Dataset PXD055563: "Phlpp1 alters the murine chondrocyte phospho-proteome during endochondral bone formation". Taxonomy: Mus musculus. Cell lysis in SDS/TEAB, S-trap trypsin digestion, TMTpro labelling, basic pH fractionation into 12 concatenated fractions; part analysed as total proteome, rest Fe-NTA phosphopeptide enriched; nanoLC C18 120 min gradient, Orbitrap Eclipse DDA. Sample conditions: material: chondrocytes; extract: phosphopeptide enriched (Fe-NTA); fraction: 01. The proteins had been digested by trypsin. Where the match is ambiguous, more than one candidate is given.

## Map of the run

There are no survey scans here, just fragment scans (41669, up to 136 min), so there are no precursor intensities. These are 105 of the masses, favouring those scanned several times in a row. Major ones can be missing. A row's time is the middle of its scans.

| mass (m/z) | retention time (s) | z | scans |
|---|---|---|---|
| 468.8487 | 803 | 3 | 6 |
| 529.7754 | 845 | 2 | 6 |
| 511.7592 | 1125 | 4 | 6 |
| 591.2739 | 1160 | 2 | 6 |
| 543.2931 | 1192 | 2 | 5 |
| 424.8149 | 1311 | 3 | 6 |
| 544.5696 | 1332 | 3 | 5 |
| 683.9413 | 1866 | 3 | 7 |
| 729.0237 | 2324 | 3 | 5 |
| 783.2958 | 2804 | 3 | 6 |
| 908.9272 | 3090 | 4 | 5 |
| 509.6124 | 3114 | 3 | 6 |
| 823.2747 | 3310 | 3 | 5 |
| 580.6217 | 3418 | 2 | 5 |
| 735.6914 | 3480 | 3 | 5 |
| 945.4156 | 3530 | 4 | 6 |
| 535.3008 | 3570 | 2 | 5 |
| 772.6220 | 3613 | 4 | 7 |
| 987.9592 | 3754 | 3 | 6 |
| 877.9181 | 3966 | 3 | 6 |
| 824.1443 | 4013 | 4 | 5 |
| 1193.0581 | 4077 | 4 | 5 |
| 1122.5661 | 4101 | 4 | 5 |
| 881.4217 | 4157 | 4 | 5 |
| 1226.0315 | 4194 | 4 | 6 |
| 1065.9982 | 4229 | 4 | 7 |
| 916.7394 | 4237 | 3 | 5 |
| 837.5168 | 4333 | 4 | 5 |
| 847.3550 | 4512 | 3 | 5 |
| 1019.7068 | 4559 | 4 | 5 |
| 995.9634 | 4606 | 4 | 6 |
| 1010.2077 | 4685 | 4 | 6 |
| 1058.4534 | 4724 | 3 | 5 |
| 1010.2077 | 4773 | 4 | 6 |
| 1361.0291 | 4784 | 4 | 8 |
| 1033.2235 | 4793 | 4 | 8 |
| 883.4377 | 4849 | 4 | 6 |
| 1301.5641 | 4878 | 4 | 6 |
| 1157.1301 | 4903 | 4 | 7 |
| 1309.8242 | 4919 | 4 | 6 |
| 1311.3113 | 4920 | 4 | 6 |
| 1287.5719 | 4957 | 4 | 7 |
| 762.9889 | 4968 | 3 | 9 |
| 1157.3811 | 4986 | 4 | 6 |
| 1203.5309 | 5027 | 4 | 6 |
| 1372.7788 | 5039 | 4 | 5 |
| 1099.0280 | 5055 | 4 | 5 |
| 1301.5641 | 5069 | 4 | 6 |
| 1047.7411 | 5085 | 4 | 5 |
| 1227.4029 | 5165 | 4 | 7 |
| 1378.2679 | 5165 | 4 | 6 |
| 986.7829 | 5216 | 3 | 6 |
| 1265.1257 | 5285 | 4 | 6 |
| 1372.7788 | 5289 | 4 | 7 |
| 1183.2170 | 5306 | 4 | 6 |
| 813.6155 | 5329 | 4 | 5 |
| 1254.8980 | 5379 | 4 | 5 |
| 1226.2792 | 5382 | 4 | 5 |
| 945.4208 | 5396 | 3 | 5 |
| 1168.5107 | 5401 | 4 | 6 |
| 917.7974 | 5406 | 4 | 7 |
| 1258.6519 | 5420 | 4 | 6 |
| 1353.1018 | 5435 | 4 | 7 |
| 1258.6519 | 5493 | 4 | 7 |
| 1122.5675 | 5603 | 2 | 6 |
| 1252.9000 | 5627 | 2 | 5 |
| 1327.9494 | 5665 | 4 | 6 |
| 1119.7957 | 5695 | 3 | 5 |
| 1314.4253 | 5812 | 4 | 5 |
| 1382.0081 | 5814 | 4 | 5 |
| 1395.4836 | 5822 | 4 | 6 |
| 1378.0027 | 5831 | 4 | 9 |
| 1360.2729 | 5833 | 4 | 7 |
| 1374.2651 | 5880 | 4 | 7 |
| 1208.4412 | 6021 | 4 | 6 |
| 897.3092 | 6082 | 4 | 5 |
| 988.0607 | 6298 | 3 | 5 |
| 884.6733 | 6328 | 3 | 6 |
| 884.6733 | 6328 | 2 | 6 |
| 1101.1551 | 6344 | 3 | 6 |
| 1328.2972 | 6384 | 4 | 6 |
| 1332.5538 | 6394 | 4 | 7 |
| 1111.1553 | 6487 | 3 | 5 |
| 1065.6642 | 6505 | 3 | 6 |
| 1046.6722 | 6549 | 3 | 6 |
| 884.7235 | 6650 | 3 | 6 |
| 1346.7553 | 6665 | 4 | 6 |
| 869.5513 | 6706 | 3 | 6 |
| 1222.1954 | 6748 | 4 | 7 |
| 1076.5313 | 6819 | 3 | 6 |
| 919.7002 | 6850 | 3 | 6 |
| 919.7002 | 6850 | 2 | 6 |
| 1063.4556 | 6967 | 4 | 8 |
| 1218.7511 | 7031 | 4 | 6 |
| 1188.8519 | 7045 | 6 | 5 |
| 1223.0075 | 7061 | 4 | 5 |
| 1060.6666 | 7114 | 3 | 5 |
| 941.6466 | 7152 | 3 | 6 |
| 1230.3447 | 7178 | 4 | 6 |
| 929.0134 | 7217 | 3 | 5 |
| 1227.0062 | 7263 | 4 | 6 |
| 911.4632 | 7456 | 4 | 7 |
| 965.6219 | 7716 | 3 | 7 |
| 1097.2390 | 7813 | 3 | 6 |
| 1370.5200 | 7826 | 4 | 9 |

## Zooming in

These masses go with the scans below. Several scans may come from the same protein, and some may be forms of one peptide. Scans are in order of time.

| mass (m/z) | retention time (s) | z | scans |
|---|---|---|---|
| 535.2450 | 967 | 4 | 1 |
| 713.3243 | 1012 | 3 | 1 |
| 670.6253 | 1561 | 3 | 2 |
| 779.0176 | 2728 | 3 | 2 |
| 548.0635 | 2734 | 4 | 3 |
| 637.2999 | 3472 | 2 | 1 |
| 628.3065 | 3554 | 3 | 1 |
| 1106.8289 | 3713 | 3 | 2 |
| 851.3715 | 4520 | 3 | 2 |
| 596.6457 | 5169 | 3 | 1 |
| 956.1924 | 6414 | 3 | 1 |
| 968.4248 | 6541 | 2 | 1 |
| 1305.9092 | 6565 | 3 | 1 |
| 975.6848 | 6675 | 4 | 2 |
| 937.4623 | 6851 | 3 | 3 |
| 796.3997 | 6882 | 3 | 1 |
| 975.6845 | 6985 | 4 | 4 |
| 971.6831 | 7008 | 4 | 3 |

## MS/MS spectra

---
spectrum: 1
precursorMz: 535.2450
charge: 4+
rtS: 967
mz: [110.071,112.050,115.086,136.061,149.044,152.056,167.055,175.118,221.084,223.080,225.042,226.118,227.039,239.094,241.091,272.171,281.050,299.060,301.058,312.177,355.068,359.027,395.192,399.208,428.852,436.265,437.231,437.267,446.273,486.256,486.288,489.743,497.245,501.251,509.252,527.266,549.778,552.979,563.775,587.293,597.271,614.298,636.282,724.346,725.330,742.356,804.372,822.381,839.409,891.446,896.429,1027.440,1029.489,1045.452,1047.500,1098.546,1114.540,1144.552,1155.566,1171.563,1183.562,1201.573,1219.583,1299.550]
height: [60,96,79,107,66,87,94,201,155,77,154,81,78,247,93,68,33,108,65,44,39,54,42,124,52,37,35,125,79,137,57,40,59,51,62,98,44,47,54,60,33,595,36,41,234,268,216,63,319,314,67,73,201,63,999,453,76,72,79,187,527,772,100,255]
Fragment matches: imm. H at 110.071, y1 at 175.118, internal PQ at 226.118, y2 at 312.177, y3 at 399.208, b6(2+) at 489.743, y9(2+) at 497.245, y4-H2O at 509.252, y4 at 527.266, y5-NH3 at 597.271, y5 at 614.298, y6-H2O at 724.346, y6-NH3 at 725.330, y6 at 742.356, y7-NH3 at 822.381, y7 at 839.409, b5 at 891.446, y8 at 896.429, b7-H3PO4 at 1047.500, b8-H3PO4 at 1144.552, b9-H3PO4 at 1201.573, b9 at 1299.550
Proposed peptides:
#1 [+304.2071]-GREEDSS[+79.9663]PGPQSQSHR: 0.90
#2 [+304.2071]-GREEDS[+79.9663]SPGPQSQSHR: 0.10
Protein: U2 small nuclear ribonucleoprotein auxiliary factor 35 kDa subunit-related protein 2-like (Zrsr2-ps1, Q64707)

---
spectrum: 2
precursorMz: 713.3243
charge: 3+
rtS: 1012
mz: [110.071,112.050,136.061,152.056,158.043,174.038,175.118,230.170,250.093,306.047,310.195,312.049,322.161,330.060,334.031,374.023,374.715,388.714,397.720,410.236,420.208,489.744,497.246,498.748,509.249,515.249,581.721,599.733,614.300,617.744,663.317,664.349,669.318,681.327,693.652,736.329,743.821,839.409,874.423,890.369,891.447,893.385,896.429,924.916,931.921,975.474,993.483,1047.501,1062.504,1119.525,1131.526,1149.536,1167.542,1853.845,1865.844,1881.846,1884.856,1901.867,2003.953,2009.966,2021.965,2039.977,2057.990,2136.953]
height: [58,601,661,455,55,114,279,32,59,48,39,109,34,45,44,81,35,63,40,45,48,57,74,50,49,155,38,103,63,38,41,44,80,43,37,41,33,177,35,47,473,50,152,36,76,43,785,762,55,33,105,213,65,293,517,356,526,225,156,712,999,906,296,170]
Same neutral mass as scan 1, at another charge. Recurring here: scan 1's b5, b6(2+), y1, y5, y7, y8 and y9(2+).
Fragment matches: imm. H at 110.071, y1 at 175.118, b4(2+) at 388.714, y7(2+) at 420.208, b6(2+) at 489.744, y9(2+) at 497.246, y5 at 614.300, y7 at 839.409, b5-NH3 at 874.423, b5 at 891.447, y8 at 896.429, y9-H2O at 975.474, y9 at 993.483, b7-H3PO4 at 1047.501, y10-H3PO4 at 1062.504, y11-H3PO4 at 1149.536
Proposed peptides:
#1 [+304.2071]-GREEDSS[+79.9663]PGPQSQSHR: 0.99
Protein: U2 small nuclear ribonucleoprotein auxiliary factor 35 kDa subunit-related protein 2-like (Zrsr2-ps1, Q64707)

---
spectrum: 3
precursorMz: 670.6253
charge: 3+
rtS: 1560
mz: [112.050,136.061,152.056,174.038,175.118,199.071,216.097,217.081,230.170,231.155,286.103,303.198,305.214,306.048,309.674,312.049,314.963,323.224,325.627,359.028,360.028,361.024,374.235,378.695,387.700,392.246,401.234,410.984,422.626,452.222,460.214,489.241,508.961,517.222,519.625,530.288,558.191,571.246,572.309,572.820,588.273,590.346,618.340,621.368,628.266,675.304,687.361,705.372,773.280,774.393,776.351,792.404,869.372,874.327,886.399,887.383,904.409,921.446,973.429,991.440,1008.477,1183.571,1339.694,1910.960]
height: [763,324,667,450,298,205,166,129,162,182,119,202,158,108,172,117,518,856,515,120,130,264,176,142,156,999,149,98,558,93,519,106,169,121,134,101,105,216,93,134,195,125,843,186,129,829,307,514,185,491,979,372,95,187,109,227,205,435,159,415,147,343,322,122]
Fragment matches: y1 at 175.118, internal ES-H2O at 199.071, internal SQ at 216.097, internal ES at 217.081, cleaved tag at 305.214, b1 at 392.246, y4-H3PO4 at 460.214, y4 at 558.191, y5-H3PO4 at 588.273, a3 at 590.346, b3 at 618.340, y6-H3PO4 at 675.304, b4-H2O at 687.361, b4 at 705.372, y6 at 773.280, b5-H2O at 774.393, y7-H3PO4 at 776.351, b5 at 792.404, y7 at 874.327, y8-H3PO4 at 904.409, b6 at 921.446, y9-H3PO4 at 991.440, b7 at 1008.477
Proposed peptides:
#1 [+304.2071]-SPESSESQTSQSES[+79.9663]R: 0.75
#2 [+304.2071]-SPESSESQTSQS[+79.9663]ESR: 0.20
Protein: Nhs protein (Nhs, B7ZWM3)

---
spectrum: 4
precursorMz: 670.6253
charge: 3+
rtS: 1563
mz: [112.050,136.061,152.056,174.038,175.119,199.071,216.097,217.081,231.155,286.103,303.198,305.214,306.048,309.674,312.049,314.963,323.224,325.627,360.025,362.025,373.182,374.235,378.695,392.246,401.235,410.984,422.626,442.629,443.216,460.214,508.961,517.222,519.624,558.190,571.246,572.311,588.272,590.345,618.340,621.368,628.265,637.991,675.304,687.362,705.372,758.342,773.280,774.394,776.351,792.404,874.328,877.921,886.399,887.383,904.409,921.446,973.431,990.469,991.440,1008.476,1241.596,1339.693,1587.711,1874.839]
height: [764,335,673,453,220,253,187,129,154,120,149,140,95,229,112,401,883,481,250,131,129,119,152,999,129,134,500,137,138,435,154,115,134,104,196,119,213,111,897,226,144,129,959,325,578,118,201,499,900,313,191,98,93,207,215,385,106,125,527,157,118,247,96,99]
Fragment matches: y1 at 175.119, internal ES-H2O at 199.071, internal SQ at 216.097, internal ES at 217.081, cleaved tag at 305.214, y3-H3PO4 at 373.182, b1 at 392.246, y4-H3PO4 at 460.214, y4 at 558.190, y5-H3PO4 at 588.272, a3 at 590.345, b3 at 618.340, y6-H3PO4 at 675.304, b4-H2O at 687.362, b4 at 705.372, y6 at 773.280, b5-H2O at 774.394, y7-H3PO4 at 776.351, b5 at 792.404, y7 at 874.328, y8-H3PO4 at 904.409, b6 at 921.446, b7-H2O at 990.469, y9-H3PO4 at 991.440, b7 at 1008.476
Proposed peptides:
#1 [+304.2071]-SPESSESQTSQSES[+79.9663]R: 0.75
#2 [+304.2071]-SPESSESQTSQS[+79.9663]ESR: 0.20
Protein: Nhs protein (Nhs, B7ZWM3)

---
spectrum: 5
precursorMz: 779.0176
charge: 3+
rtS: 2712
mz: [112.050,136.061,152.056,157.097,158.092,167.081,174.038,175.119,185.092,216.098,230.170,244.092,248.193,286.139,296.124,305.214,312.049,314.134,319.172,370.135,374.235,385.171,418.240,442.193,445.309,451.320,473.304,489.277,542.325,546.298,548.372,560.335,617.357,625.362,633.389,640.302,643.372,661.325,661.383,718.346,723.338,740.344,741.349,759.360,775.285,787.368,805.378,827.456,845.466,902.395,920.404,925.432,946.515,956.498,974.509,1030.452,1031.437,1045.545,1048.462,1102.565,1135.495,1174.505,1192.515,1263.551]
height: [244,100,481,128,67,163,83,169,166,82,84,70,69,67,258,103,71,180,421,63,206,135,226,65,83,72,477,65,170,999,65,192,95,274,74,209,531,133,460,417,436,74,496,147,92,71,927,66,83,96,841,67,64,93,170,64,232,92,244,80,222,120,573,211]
Fragment matches: internal VG at 157.097, y1-NH3 at 158.092, internal PS-H2O at 167.081, y1 at 175.119, internal PS at 185.092, internal SQ at 216.098, internal QD at 244.092, internal STP at 286.139, internal PSE-H2O at 296.124, cleaved tag at 305.214, internal PSE at 314.134, y3 at 319.172, internal PSEA at 385.171, y4 at 418.240, internal PSEAG at 442.193, b2-H3PO4 at 473.304, y5 at 489.277, y6 at 546.298, b3-H3PO4 at 560.335, b3-H2O at 640.302, y7 at 661.325, b4-H3PO4 at 661.383, y8 at 718.346, b4-H2O at 741.349, b4 at 759.360, y9-H2O at 787.368, y9 at 805.378, b6-H3PO4 at 845.466, y10-H2O at 902.395, y10 at 920.404, b6-H2O at 925.432, b7-H3PO4 at 974.509, y11-H2O at 1030.452, y11-NH3 at 1031.437, b8-H3PO4 at 1045.545, y11 at 1048.462, b9-H3PO4 at 1102.565, y12 at 1135.495, y13-H2O at 1174.505, y13 at 1192.515, y14 at 1263.551
Proposed peptides:
#1 [+304.2071]-S[+79.9663]VSTPSEAGSQDSGDGAVGSR: 0.99
Protein: Cytoplasmic dynein 1 intermediate chain 2 (Dync1i2, O88487)

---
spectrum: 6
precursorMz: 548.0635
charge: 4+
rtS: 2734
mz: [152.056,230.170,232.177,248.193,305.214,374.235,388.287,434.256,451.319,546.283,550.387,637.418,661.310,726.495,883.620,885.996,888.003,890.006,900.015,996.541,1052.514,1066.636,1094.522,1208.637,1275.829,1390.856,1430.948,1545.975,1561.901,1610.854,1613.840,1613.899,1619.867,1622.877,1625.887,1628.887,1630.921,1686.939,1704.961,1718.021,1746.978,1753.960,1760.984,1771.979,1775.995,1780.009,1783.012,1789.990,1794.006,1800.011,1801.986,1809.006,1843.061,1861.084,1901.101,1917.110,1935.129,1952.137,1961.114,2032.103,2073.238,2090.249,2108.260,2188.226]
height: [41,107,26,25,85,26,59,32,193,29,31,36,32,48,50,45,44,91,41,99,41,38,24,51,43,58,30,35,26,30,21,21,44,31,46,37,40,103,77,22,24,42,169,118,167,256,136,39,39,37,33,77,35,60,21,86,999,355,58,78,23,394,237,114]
Fragment matches: cleaved tag at 305.214, y1 at 451.319, b3-H3PO4 at 546.283, b4-H3PO4 at 661.310, y2 at 883.620, b6-H3PO4 at 1208.637, y4 at 1430.948, y5 at 1545.975, y7 at 1718.021
Proposed peptides:
#1 [+304.2071]-S[+79.9663]GDDK[+304.2071]DK[+304.2071]K[+304.2071]: 0.90
Protein: Cell division cycle and apoptosis regulator protein 1 (Ccar1, Q8CH18)

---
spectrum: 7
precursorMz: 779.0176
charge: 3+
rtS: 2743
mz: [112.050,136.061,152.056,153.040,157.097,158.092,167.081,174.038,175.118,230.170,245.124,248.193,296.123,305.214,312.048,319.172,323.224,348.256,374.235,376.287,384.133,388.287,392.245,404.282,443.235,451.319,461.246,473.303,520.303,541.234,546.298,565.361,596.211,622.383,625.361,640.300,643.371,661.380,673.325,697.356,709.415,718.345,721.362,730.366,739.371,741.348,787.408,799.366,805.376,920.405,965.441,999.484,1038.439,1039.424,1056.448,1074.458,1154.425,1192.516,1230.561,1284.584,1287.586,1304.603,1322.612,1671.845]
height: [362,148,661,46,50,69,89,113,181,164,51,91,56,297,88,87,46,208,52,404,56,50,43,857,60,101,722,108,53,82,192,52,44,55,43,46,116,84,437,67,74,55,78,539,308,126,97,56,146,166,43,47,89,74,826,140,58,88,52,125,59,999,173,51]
Fragment matches: y1-NH3 at 158.092, y1 at 175.118, y2-NH3 at 245.124, cleaved tag at 305.214, y3 at 319.172, b1 at 392.245, b2-H2O at 473.303, y6 at 546.298, b3-H2O at 640.300, b4-H3PO4 at 661.380, y8 at 718.345, b4-H2O at 741.348, y9 at 805.376, y10 at 920.405, y13 at 1192.516, b10 at 1287.586
Proposed peptides:
#1 [+304.2071]-SVS[+79.9663]TPSEAGSQDSGDGAVGSR: 0.35
#2 [+304.2071]-SVST[+79.9663]PSEAGSQDSGDGAVGSR: 0.30
#3 [+304.2071]-S[+79.9663]VSTPSEAGSQDSGDGAVGSR: 0.25
Protein: Cytoplasmic dynein 1 intermediate chain 2 (Dync1i2, O88487)

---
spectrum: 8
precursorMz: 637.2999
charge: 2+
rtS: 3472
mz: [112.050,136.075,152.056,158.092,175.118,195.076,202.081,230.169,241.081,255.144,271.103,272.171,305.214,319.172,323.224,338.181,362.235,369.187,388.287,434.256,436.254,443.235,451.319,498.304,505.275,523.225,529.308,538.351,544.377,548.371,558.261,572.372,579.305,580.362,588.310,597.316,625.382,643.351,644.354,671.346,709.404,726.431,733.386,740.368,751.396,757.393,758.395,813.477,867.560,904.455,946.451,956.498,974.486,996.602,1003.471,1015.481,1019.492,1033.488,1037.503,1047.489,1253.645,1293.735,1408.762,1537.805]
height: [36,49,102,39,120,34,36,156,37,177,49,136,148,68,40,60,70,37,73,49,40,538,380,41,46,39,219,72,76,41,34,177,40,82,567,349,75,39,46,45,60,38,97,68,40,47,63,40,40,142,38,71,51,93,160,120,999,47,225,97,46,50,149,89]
Fragment matches: y1-NH3 at 158.092, y1 at 175.118, y2-NH3 at 255.144, y2 at 272.171, cleaved tag at 305.214, y3-NH3 at 369.187, b1 at 436.254, y4 at 443.235, b2-H3PO4 at 505.275, y5 at 558.261, precursor-H3PO4(2+) at 588.310, y6 at 671.346, b4-H3PO4 at 733.386, y7-H3PO4 at 740.368, b6-H3PO4 at 904.455
Proposed peptides:
#1 [+304.2071]-MS[+79.9663]LDGNPR: 0.99
Protein: SPATS2-like protein (Spats2l, Q91WJ7)

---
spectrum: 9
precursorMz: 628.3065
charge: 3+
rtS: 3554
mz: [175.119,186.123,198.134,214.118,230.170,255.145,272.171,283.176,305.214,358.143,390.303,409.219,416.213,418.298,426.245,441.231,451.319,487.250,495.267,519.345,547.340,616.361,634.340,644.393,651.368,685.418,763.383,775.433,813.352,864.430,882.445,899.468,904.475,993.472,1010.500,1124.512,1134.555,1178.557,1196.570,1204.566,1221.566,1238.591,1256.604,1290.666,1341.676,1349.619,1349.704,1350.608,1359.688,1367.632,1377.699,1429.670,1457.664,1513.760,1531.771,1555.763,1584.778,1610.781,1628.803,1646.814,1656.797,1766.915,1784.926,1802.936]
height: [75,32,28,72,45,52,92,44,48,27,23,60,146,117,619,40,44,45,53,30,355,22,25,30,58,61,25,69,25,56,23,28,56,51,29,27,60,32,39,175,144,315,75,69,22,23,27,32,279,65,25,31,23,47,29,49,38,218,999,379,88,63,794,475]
Fragment matches: y1 at 175.119, y2-NH3 at 255.145, y2 at 272.171, cleaved tag at 305.214, internal EPM at 358.143, a1 at 390.303, y4-NH3 at 409.219, b1 at 418.298, y4 at 426.245, y8-H3PO4(2+) at 441.231, y5-H3PO4 at 495.267, a2 at 519.345, b2 at 547.340, b3 at 644.393, y6-H3PO4 at 651.368, b4 at 775.433, b5 at 904.475, y9-H3PO4 at 1010.500, b7 at 1134.555, y11-H3PO4 at 1238.591, b8 at 1290.666, b9-H3PO4 at 1359.688, y12-H3PO4 at 1367.632, a9 at 1429.670, b9 at 1457.664, b11-H3PO4 at 1513.760
Proposed peptides:
#1 [+304.2071]-LEPMETERS[+79.9663]PGPR: 0.99
Protein: Zinc finger protein 263 (Znf263, Q8CF60)

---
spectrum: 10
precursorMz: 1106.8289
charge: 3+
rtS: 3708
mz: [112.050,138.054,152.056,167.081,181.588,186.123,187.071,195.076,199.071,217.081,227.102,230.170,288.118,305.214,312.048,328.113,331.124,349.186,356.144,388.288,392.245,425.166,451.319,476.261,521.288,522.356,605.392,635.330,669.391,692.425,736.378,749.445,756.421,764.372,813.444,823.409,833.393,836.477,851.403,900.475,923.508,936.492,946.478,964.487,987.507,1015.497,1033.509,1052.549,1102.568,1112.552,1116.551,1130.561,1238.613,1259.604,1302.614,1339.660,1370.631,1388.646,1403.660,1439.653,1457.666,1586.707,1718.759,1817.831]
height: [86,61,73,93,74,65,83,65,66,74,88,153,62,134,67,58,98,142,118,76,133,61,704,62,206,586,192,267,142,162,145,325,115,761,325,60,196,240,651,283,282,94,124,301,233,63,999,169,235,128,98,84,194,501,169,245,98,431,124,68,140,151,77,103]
Fragment matches: internal GE at 187.071, internal ES-H2O at 199.071, internal ES at 217.081, internal PE at 227.102, internal TGE at 288.118, cleaved tag at 305.214, internal NES at 331.124, internal PEE at 356.144, b1 at 392.245, y1 at 451.319, b2 at 521.288, y2 at 522.356, y3-CH4SO at 605.392, b3 at 635.330, y3 at 669.391, y4-CH4SO at 692.425, a4 at 736.378, y5-CH4SO at 749.445, y4 at 756.421, b4 at 764.372, y5 at 813.444, a5 at 823.409, b5-H2O at 833.393, y6-CH4SO at 836.477, b5 at 851.403, y6 at 900.475, y7-CH4SO at 923.508, a6 at 936.492, b6-H2O at 946.478, b6 at 964.487, y7 at 987.507, b7-H3PO4 at 1033.509, y8-CH4SO at 1052.549, y8 at 1116.551, b8-H3PO4 at 1130.561, y10-CH4SO at 1238.613, b9-H3PO4 at 1259.604, y10 at 1302.614, y11-CH4SO at 1339.660, b10-H3PO4 at 1388.646, y11 at 1403.660, b13-H3PO4 at 1718.759, b14-H3PO4 at 1817.831
Proposed peptides:
#1 [+304.2071]-SENESLS[+79.9663]PEESENVTGEESSGSM[+15.9949]AK[+304.2071]: 0.99
Protein: Actin-histidine N-methyltransferase (Setd3, Q91WC0)

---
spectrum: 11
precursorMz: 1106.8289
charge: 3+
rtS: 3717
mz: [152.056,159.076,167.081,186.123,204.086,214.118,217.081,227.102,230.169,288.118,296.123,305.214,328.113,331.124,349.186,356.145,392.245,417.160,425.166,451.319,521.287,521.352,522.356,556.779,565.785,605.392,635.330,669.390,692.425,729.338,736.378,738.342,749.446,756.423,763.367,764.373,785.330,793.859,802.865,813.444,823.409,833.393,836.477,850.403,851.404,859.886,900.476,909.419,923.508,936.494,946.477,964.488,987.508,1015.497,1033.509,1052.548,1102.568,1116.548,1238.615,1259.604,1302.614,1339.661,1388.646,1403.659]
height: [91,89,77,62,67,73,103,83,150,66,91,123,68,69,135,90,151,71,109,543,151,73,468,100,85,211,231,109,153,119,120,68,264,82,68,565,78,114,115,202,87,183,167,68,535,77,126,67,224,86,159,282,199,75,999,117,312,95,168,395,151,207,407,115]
The same precursor as scan 10 and at about the same time. Recurring here: scan 10's y3, y4, y5, y6, y7, y8, y10 and y11.
Fragment matches: internal TG at 159.076, internal NV-CO at 186.123, internal NV at 214.118, internal ES at 217.081, internal PE at 227.102, internal TGE at 288.118, cleaved tag at 305.214, internal NES at 331.124, internal PEE at 356.145, b1 at 392.245, internal TGEE at 417.160, y1 at 451.319, b2 at 521.287, y2 at 522.356, y3-CH4SO at 605.392, b3 at 635.330, y3 at 669.390, y4-CH4SO at 692.425, a4 at 736.378, y5-CH4SO at 749.446, y4 at 756.423, b4 at 764.373, y5 at 813.444, a5 at 823.409, b5-H2O at 833.393, y6-CH4SO at 836.477, b5 at 851.404, y6 at 900.476, y7-CH4SO at 923.508, a6 at 936.494, b6-H2O at 946.477, b6 at 964.488, y7 at 987.508, b7-H3PO4 at 1033.509, y8-CH4SO at 1052.548, y8 at 1116.548, y10-CH4SO at 1238.615, b9-H3PO4 at 1259.604, y10 at 1302.614, y11-CH4SO at 1339.661, b10-H3PO4 at 1388.646, y11 at 1403.659
Proposed peptides:
#1 [+304.2071]-SENESLS[+79.9663]PEESENVTGEESSGSM[+15.9949]AK[+304.2071]: 0.99
Protein: Actin-histidine N-methyltransferase (Setd3, Q91WC0)

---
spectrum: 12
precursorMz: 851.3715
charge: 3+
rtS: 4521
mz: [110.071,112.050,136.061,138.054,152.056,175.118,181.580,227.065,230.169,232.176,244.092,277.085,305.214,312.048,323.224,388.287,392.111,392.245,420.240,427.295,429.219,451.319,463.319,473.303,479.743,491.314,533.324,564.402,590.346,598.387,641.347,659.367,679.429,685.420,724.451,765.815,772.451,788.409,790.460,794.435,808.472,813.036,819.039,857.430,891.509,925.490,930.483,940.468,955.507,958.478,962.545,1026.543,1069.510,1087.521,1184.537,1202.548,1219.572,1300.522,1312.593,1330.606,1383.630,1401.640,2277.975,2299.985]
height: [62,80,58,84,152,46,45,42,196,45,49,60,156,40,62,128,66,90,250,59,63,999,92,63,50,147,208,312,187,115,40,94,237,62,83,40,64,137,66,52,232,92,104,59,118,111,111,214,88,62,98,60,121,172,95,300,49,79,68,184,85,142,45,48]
Fragment matches: cleaved tag at 305.214, internal M[+15.9949]ED at 392.111, a1 at 392.245, b1 at 420.240, y1 at 451.319, b2 at 533.324, y2 at 564.402, b3 at 590.346, b4-H3PO4 at 659.367, y3 at 679.429, b5-H3PO4 at 788.409, y4-H2O at 790.460, y4 at 808.472, y5-CH4SO at 891.509, y5 at 955.507, y6-CH4SO at 962.545, y6 at 1026.543, b9-H3PO4 at 1300.522
Proposed peptides:
#1 [+304.2071]-DIGS[+79.9663]ES[+79.9663]TEDQAM[+15.9949]EDIK[+304.2071]: 0.55
#2 [+304.2071]-DIGS[+79.9663]EST[+79.9663]EDQAM[+15.9949]EDIK[+304.2071]: 0.30
#3 [+304.2071]-DIGSES[+79.9663]T[+79.9663]EDQAM[+15.9949]EDIK[+304.2071]: 0.10
Protein: Alpha-S1-casein (CSN1S1, P02662, Bos taurus), a common contaminant

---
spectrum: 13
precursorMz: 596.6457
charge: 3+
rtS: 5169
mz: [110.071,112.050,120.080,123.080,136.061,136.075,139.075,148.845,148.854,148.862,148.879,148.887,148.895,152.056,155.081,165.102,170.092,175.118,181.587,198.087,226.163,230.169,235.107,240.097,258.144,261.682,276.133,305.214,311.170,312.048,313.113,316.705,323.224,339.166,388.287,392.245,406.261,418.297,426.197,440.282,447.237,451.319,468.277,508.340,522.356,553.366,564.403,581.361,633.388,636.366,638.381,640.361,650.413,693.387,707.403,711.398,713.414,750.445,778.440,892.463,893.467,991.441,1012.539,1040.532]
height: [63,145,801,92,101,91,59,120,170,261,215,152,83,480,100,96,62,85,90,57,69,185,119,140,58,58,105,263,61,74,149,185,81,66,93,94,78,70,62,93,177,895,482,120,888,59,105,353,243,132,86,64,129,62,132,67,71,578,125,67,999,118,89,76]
Fragment matches: imm. F at 120.080, imm. Y at 136.075, y1(2+) at 226.163, y2(2+) at 261.682, internal FQ at 276.133, cleaved tag at 305.214, a1 at 440.282, y1 at 451.319, b1 at 468.277, y2 at 522.356, a2 at 553.366, b2 at 581.361, y3-NH3 at 633.388, b3 at 638.381, y3 at 650.413, b4-H3PO4 at 707.403, b5-H3PO4 at 778.440, b6-H3PO4 at 893.467, b6 at 991.441, b7-H3PO4 at 1040.532
Proposed peptides:
#1 [+304.2071]-YLGS[+79.9663]ADFQAK[+304.2071]: 0.99
Protein: G-protein coupled receptor 176 (Gpr176, Q80WT4)

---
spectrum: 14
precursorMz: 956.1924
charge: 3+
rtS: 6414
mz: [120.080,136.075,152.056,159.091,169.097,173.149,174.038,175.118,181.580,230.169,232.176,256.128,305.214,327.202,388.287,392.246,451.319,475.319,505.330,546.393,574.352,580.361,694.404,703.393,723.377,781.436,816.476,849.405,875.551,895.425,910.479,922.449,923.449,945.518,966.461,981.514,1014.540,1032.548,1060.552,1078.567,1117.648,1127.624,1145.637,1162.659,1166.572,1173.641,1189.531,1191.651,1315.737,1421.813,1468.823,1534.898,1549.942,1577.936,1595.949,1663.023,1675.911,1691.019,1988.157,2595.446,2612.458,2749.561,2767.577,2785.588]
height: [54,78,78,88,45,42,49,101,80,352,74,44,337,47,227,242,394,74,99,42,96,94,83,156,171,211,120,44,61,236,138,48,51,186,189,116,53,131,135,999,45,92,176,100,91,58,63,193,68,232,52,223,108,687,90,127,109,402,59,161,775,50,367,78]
Fragment matches: internal PA at 169.097, cleaved tag at 305.214, b1 at 392.246, y1 at 451.319, b2 at 505.330, internal LK[+304.2071] at 546.393, b3-H3PO4 at 574.352, y2 at 580.361, y3 at 694.404, b4-H3PO4 at 703.393, y4 at 781.436, b5-H3PO4 at 816.476, y5 at 910.479, b6-H3PO4 at 945.518, y6 at 981.514, b7-H3PO4 at 1032.548, y7-H2O at 1060.552, y7 at 1078.567, b8-H3PO4 at 1145.637, y8-H2O at 1173.641, y8 at 1191.651, b9-H3PO4 at 1577.936, b9 at 1675.911, b10-H3PO4 at 1691.019, b13-H3PO4 at 1988.157
Proposed peptides:
#1 [+304.2071]-SLS[+79.9663]ELESLK[+304.2071]LPAESNEK[+304.2071]: 0.99
Protein: Oxysterol-binding protein 1 (Osbp, Q3B7Z2)

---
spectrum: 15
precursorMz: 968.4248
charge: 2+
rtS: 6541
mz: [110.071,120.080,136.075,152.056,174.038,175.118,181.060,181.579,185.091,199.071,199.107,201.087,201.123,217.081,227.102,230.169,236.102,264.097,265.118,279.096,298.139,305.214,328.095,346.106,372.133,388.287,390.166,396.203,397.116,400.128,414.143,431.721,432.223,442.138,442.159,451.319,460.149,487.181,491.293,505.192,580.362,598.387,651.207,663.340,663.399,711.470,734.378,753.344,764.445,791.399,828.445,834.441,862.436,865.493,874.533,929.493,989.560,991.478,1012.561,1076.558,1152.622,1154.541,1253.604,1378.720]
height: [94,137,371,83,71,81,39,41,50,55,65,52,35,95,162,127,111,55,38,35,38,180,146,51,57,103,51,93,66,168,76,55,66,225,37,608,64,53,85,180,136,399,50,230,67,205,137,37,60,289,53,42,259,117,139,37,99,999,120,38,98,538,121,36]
Fragment matches: imm. F at 120.080, imm. Y at 136.075, b2-H3PO4 at 199.071, cleaved tag at 305.214, b3-H3PO4 at 346.106, internal PEY at 390.166, internal YDY at 442.159, y1 at 451.319, b4-H3PO4 at 460.149, internal PEYD at 505.192, y2 at 598.387, y3 at 711.470, y4 at 874.533, y5 at 989.560, y6 at 1152.622, y8 at 1378.720
Proposed peptides:
#1 [+42.0106]-SS[+79.9663]M[+15.9949]NPEYDYLFK[+304.2071]: 0.55
#2 [+42.0106]-S[+79.9663]SM[+15.9949]NPEYDYLFK[+304.2071]: 0.45
Protein: Ras-related protein Rab-1A (Rab1a, P62821)

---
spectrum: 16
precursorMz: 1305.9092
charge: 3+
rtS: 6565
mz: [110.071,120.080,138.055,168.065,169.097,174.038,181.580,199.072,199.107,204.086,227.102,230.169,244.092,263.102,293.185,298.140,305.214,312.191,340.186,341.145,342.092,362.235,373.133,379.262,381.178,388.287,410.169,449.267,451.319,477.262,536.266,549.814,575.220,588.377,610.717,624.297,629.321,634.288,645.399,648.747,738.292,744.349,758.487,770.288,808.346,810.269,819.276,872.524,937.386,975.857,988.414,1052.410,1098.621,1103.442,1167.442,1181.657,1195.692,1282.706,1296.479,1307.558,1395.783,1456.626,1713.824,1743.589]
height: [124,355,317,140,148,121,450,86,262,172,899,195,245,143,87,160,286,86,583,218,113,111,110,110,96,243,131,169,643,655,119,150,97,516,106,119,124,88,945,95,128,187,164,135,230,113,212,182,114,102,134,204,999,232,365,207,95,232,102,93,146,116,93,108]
Fragment matches: imm. H at 110.071, imm. F at 120.080, internal AP at 169.097, internal PE-CO at 199.107, internal PE at 227.102, internal EN at 244.092, internal FD at 263.102, internal APE at 298.140, cleaved tag at 305.214, internal PEI at 340.186, internal PEN at 341.145, b1 at 362.235, internal ENE at 373.133, internal FFD at 410.169, a2 at 449.267, y1 at 451.319, b2 at 477.262, y7(2+) at 549.814, y2 at 588.377, b3 at 624.297, y3 at 645.399, y4 at 758.487, b5-H3PO4 at 808.346, y5 at 872.524, b6-H3PO4 at 937.386, b7-H3PO4 at 1052.410, y7 at 1098.621, b8-H3PO4 at 1167.442, y8-CH4SO at 1181.657, y9-CH4SO at 1282.706, b9-H3PO4 at 1296.479, y10-CH4SO at 1395.783
Proposed peptides:
#1 [+304.2071]-GDM[+15.9949]S[+79.9663]DEDDENEFFDAPEIITM[+15.9949]PENLGHK[+304.2071]: 0.99
Protein: Oxysterol-binding protein 1 (Osbp, Q3B7Z2)

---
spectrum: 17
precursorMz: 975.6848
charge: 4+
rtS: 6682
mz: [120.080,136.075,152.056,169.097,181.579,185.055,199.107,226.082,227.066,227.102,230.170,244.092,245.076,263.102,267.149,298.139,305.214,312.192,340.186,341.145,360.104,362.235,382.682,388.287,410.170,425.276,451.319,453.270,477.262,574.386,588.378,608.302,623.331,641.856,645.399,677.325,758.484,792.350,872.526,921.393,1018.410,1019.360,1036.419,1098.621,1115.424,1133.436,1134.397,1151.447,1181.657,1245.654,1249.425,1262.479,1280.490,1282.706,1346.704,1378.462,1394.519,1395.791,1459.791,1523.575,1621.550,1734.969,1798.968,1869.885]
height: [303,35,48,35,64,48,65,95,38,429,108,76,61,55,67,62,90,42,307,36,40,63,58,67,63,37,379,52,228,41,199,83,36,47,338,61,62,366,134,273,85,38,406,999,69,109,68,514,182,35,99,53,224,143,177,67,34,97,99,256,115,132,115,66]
Compared with scan 16, the neutral mass is about 16.00 Da lighter. Recurring here: scan 16's b1, b2, y1, y2, y3, y4, y5 and y7. Moved by the same mass: scan 16's b3 to 608.302.
Fragment matches: imm. F at 120.080, internal AP at 169.097, internal PE-CO at 199.107, internal EN-H2O at 226.082, internal DE-H2O at 227.066, internal PE at 227.102, internal EN at 244.092, internal DE at 245.076, internal FD at 263.102, internal APE at 298.139, cleaved tag at 305.214, internal PEI at 340.186, internal PEN at 341.145, internal DED at 360.104, b1 at 362.235, internal FFD at 410.170, y1 at 451.319, internal PEII at 453.270, b2 at 477.262, y2 at 588.378, b3 at 608.302, y8(2+) at 623.331, y3 at 645.399, b4-H3PO4 at 677.325, y4 at 758.484, b5-H3PO4 at 792.350, y5 at 872.526, b6-H3PO4 at 921.393, b6 at 1019.360, b7-H3PO4 at 1036.419, y7 at 1098.621, b7 at 1134.397, b8-H3PO4 at 1151.447, y8-CH4SO at 1181.657, y8 at 1245.654, b8 at 1249.425, b9-H3PO4 at 1280.490, y9-CH4SO at 1282.706, y9 at 1346.704, b9 at 1378.462, y10-CH4SO at 1395.791, y10 at 1459.791, b11-H3PO4 at 1523.575, b11 at 1621.550, y13-CH4SO at 1734.969, y13 at 1798.968
Proposed peptides:
#1 [+304.2071]-GDMS[+79.9663]DEDDENEFFDAPEIITM[+15.9949]PENLGHK[+304.2071]: 0.99
Protein: Oxysterol-binding protein 1 (Osbp, Q3B7Z2)

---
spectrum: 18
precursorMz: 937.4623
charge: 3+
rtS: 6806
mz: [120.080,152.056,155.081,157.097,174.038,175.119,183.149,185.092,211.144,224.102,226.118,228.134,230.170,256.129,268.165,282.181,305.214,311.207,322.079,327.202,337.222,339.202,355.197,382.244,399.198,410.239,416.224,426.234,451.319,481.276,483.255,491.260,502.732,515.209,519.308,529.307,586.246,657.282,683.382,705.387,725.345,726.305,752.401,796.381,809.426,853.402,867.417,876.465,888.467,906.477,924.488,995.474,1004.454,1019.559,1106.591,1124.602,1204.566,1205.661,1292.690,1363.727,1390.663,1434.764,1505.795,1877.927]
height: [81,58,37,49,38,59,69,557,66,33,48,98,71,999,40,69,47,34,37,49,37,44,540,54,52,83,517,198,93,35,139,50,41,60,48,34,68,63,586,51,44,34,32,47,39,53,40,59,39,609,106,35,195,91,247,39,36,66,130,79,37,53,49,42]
Fragment matches: internal GP at 155.081, a2 at 157.097, y1 at 175.119, internal PL-CO at 183.149, b2 at 185.092, internal PL at 211.144, internal AGP at 226.118, a3 at 228.134, b3 at 256.129, internal GPL at 268.165, internal PLA at 282.181, internal PGS[+79.9663] at 322.079, a4 at 327.202, internal AGPL at 339.202, b4 at 355.197, y4-NH3 at 399.198, internal PLAAG at 410.239, y4 at 416.224, b5 at 426.234, b6 at 483.255, y10(2+) at 502.732, y5 at 529.307, y7 at 683.382, y8-H3PO4 at 752.401, y9-H3PO4 at 809.426, y10-H3PO4 at 906.477, y10 at 1004.454, y11-H3PO4 at 1019.559, y12-H3PO4 at 1106.591, y12 at 1204.566, y13-H3PO4 at 1205.661, y14-H3PO4 at 1292.690, y15-H3PO4 at 1363.727, y14 at 1390.663, y16-H3PO4 at 1434.764, y17-H3PO4 at 1505.795, y21-H3PO4 at 1877.927
Proposed peptides:
#1 [+42.0106]-AAAVAGPLAAGGEEAAASVSLPGS[+79.9663]PGLPGSR: 0.99
Protein: Leucine-rich repeat and calponin homology domain-containing protein 4 (Lrch4, Q921G6)

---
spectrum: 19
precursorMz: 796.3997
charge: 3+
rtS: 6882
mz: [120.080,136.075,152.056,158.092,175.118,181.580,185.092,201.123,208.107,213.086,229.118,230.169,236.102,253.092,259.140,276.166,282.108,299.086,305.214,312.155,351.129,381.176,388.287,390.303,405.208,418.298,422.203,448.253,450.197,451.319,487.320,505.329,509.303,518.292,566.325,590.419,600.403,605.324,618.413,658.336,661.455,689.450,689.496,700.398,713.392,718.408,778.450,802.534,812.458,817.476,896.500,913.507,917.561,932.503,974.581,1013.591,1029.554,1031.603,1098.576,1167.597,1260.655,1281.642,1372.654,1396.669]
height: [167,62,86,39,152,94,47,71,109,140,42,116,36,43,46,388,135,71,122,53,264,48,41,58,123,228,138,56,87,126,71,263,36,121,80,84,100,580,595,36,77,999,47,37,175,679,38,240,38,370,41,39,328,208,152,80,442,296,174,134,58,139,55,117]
Fragment matches: y1-NH3 at 158.092, y1 at 175.118, internal PD-CO at 185.092, internal SL at 201.123, internal PD at 213.086, internal LD at 229.118, y2-NH3 at 259.140, y2 at 276.166, cleaved tag at 305.214, internal PDV at 312.155, a1 at 390.303, y3 at 405.208, b1 at 418.298, b2-H2O at 487.320, b2 at 505.329, y4 at 518.292, a3 at 590.419, b3-H2O at 600.403, y5 at 605.324, b3 at 618.413, a4 at 661.455, b4 at 689.450, y6-H2O at 700.398, y6 at 718.408, b5 at 802.534, y7 at 817.476, b6 at 917.561, y8 at 932.503, b7 at 974.581, b8-H2O at 1013.591, y9 at 1029.554, b8 at 1031.603, y10-H3PO4 at 1098.576, b10-H3PO4 at 1260.655, y13-H3PO4 at 1372.654
Proposed peptides:
#1 [+304.2071]-LSLALDGGC[+57.0215]S[+79.9663]PDVLSLETR: 0.99
Protein: Centrosomal protein of 135 kDa (Cep135, Q6P5D4)

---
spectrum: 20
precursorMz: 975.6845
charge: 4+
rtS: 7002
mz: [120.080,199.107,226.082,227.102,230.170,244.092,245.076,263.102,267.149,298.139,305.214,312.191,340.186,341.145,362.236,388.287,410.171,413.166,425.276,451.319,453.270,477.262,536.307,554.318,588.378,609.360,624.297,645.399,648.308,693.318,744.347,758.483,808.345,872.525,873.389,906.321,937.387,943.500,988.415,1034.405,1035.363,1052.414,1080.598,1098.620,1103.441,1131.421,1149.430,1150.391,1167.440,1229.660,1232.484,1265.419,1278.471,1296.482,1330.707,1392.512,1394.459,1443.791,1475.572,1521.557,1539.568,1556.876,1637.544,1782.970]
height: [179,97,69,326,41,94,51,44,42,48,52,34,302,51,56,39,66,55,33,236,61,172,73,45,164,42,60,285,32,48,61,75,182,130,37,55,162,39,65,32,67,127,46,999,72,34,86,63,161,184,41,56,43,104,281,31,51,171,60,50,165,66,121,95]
The same precursor as scan 17, but 5 min later. A modification may sit on another residue here, which would move the fragments between the two sites. Shared peaks include scan 17's b1, b2, y1, y2, y3, y4, y5 and y7.
Fragment matches: imm. F at 120.080, internal PE-CO at 199.107, internal EN-H2O at 226.082, internal PE at 227.102, internal EN at 244.092, internal DE at 245.076, internal FD at 263.102, internal APE at 298.139, cleaved tag at 305.214, internal PEI at 340.186, internal PEN at 341.145, b1 at 362.236, internal FFD at 410.171, internal DAPE at 413.166, y1 at 451.319, internal PEII at 453.270, b2 at 477.262, internal PEIIT at 554.318, y2 at 588.378, b3 at 624.297, y3 at 645.399, internal PENLGH at 648.308, b4-H3PO4 at 693.318, y4 at 758.483, b5-H3PO4 at 808.345, y5 at 872.525, b5 at 906.321, b6-H3PO4 at 937.387, b6 at 1035.363, b7-H3PO4 at 1052.414, y7 at 1098.620, b7 at 1150.391, b8-H3PO4 at 1167.440, y8 at 1229.660, b8 at 1265.419, b9-H3PO4 at 1296.482, y9 at 1330.707, b9 at 1394.459, y10 at 1443.791, b11-H3PO4 at 1539.568, y11 at 1556.876, b11 at 1637.544, y13 at 1782.970
Proposed peptides:
#1 [+304.2071]-GDM[+15.9949]S[+79.9663]DEDDENEFFDAPEIITMPENLGHK[+304.2071]: 0.99
Protein: Oxysterol-binding protein 1 (Osbp, Q3B7Z2)

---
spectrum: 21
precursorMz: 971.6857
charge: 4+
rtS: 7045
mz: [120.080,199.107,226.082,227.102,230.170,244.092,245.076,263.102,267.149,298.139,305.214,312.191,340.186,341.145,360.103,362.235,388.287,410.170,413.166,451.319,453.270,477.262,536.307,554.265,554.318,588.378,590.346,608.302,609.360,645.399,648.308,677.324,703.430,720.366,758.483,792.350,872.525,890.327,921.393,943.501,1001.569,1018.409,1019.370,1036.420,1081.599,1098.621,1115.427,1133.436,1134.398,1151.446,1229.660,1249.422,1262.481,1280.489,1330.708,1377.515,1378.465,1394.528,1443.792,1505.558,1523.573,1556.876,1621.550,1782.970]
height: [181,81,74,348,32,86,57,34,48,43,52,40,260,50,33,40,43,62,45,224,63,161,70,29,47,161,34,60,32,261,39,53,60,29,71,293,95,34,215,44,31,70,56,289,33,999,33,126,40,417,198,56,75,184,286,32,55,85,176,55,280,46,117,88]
Against scan 20, this peptide measures about 16.00 Da lighter. The peaks in common include scan 20's y4, y5, y7, y8, y9, y10, y11 and y13. Moved by the same mass: scan 20's b3 to 608.302, b5 to 890.327, b6 to 1019.370, b7 to 1134.398, b8 to 1249.422.
Fragment matches: imm. F at 120.080, internal PE-CO at 199.107, internal EN-H2O at 226.082, internal PE at 227.102, internal EN at 244.092, internal DE at 245.076, internal FD at 263.102, internal APE at 298.139, cleaved tag at 305.214, internal PEI at 340.186, internal PEN at 341.145, internal DED at 360.103, b1 at 362.235, internal FFD at 410.170, internal DAPE at 413.166, y1 at 451.319, internal PEII at 453.270, b2 at 477.262, internal PEIIT at 554.318, y2 at 588.378, b3 at 608.302, y3 at 645.399, internal PENLGH at 648.308, b4-H3PO4 at 677.324, y4 at 758.483, b5-H3PO4 at 792.350, y5 at 872.525, b5 at 890.327, b6-H3PO4 at 921.393, y6 at 1001.569, b6 at 1019.370, b7-H3PO4 at 1036.420, y7-NH3 at 1081.599, y7 at 1098.621, b7 at 1134.398, b8-H3PO4 at 1151.446, y8 at 1229.660, b8 at 1249.422, b9-H3PO4 at 1280.489, y9 at 1330.708, b9 at 1378.465, b10-H3PO4 at 1394.528, y10 at 1443.792, b11-H3PO4 at 1523.573, y11 at 1556.876, b11 at 1621.550, y13 at 1782.970
Proposed peptides:
#1 [+304.2071]-GDMS[+79.9663]DEDDENEFFDAPEIITMPENLGHK[+304.2071]: 0.99
Protein: Oxysterol-binding protein 1 (Osbp, Q3B7Z2)

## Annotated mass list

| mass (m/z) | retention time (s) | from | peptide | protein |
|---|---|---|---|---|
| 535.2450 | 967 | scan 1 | [+304.2071]-GREEDSS[+79.9663]PGPQSQSHR (site uncertain) | Zrsr2-ps1 |
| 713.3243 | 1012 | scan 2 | [+304.2071]-GREEDSS[+79.9663]PGPQSQSHR | Zrsr2-ps1 |
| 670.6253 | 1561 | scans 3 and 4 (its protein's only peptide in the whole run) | [+304.2071]-SPESSESQTSQSES[+79.9663]R (site uncertain) | Nhs (rests on one peptide) |
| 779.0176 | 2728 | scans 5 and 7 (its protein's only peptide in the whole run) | [+304.2071]-S[+79.9663]VSTPSEAGSQDSGDGAVGSR | Dync1i2 (rests on one peptide) |
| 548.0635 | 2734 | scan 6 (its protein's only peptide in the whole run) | [+304.2071]-S[+79.9663]GDDK[+304.2071]DK[+304.2071]K[+304.2071] | Ccar1 (rests on one peptide) |
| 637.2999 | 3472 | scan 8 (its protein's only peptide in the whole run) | [+304.2071]-MS[+79.9663]LDGNPR | Spats2l (rests on one peptide) |
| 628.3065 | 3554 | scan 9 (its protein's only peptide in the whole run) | [+304.2071]-LEPMETERS[+79.9663]PGPR | Znf263 (rests on one peptide) |
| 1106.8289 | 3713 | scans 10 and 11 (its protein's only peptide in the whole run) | [+304.2071]-SENESLS[+79.9663]PEESENVTGEESSGSM[+15.9949]AK[+304.2071] | Setd3 (rests on one peptide) |
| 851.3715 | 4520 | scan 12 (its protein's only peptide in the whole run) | [+304.2071]-DIGS[+79.9663]ES[+79.9663]TEDQAM[+15.9949]EDIK[+304.2071] (site uncertain) | CSN1S1 of Bos taurus, a contaminant (rests on one peptide) |
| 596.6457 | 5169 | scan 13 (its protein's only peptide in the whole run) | [+304.2071]-YLGS[+79.9663]ADFQAK[+304.2071] | Gpr176 (rests on one peptide) |
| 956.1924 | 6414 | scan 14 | [+304.2071]-SLS[+79.9663]ELESLK[+304.2071]LPAESNEK[+304.2071] | Osbp |
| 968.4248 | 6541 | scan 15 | [+42.0106]-SS[+79.9663]M[+15.9949]NPEYDYLFK[+304.2071] (site uncertain) | Rab1a |
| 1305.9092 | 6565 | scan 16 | [+304.2071]-GDM[+15.9949]S[+79.9663]DEDDENEFFDAPEIITM[+15.9949]PENLGHK[+304.2071] | Osbp |
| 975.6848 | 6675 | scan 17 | [+304.2071]-GDMS[+79.9663]DEDDENEFFDAPEIITM[+15.9949]PENLGHK[+304.2071] | Osbp |
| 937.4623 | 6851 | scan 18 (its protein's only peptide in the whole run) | [+42.0106]-AAAVAGPLAAGGEEAAASVSLPGS[+79.9663]PGLPGSR | Lrch4 (rests on one peptide) |
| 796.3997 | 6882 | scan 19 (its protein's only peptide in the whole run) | [+304.2071]-LSLALDGGC[+57.0215]S[+79.9663]PDVLSLETR | Cep135 (rests on one peptide) |
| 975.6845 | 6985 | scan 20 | [+304.2071]-GDM[+15.9949]S[+79.9663]DEDDENEFFDAPEIITMPENLGHK[+304.2071] | Osbp |
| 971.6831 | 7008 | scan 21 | [+304.2071]-GDMS[+79.9663]DEDDENEFFDAPEIITMPENLGHK[+304.2071] | Osbp |

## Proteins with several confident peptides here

- Scans 14, 16, 17, 20 and 21: 2 peptides of Oxysterol-binding protein 1 (Osbp, Q3B7Z2). These scans cover residues 236-252 and 346-373 of its 805 residues.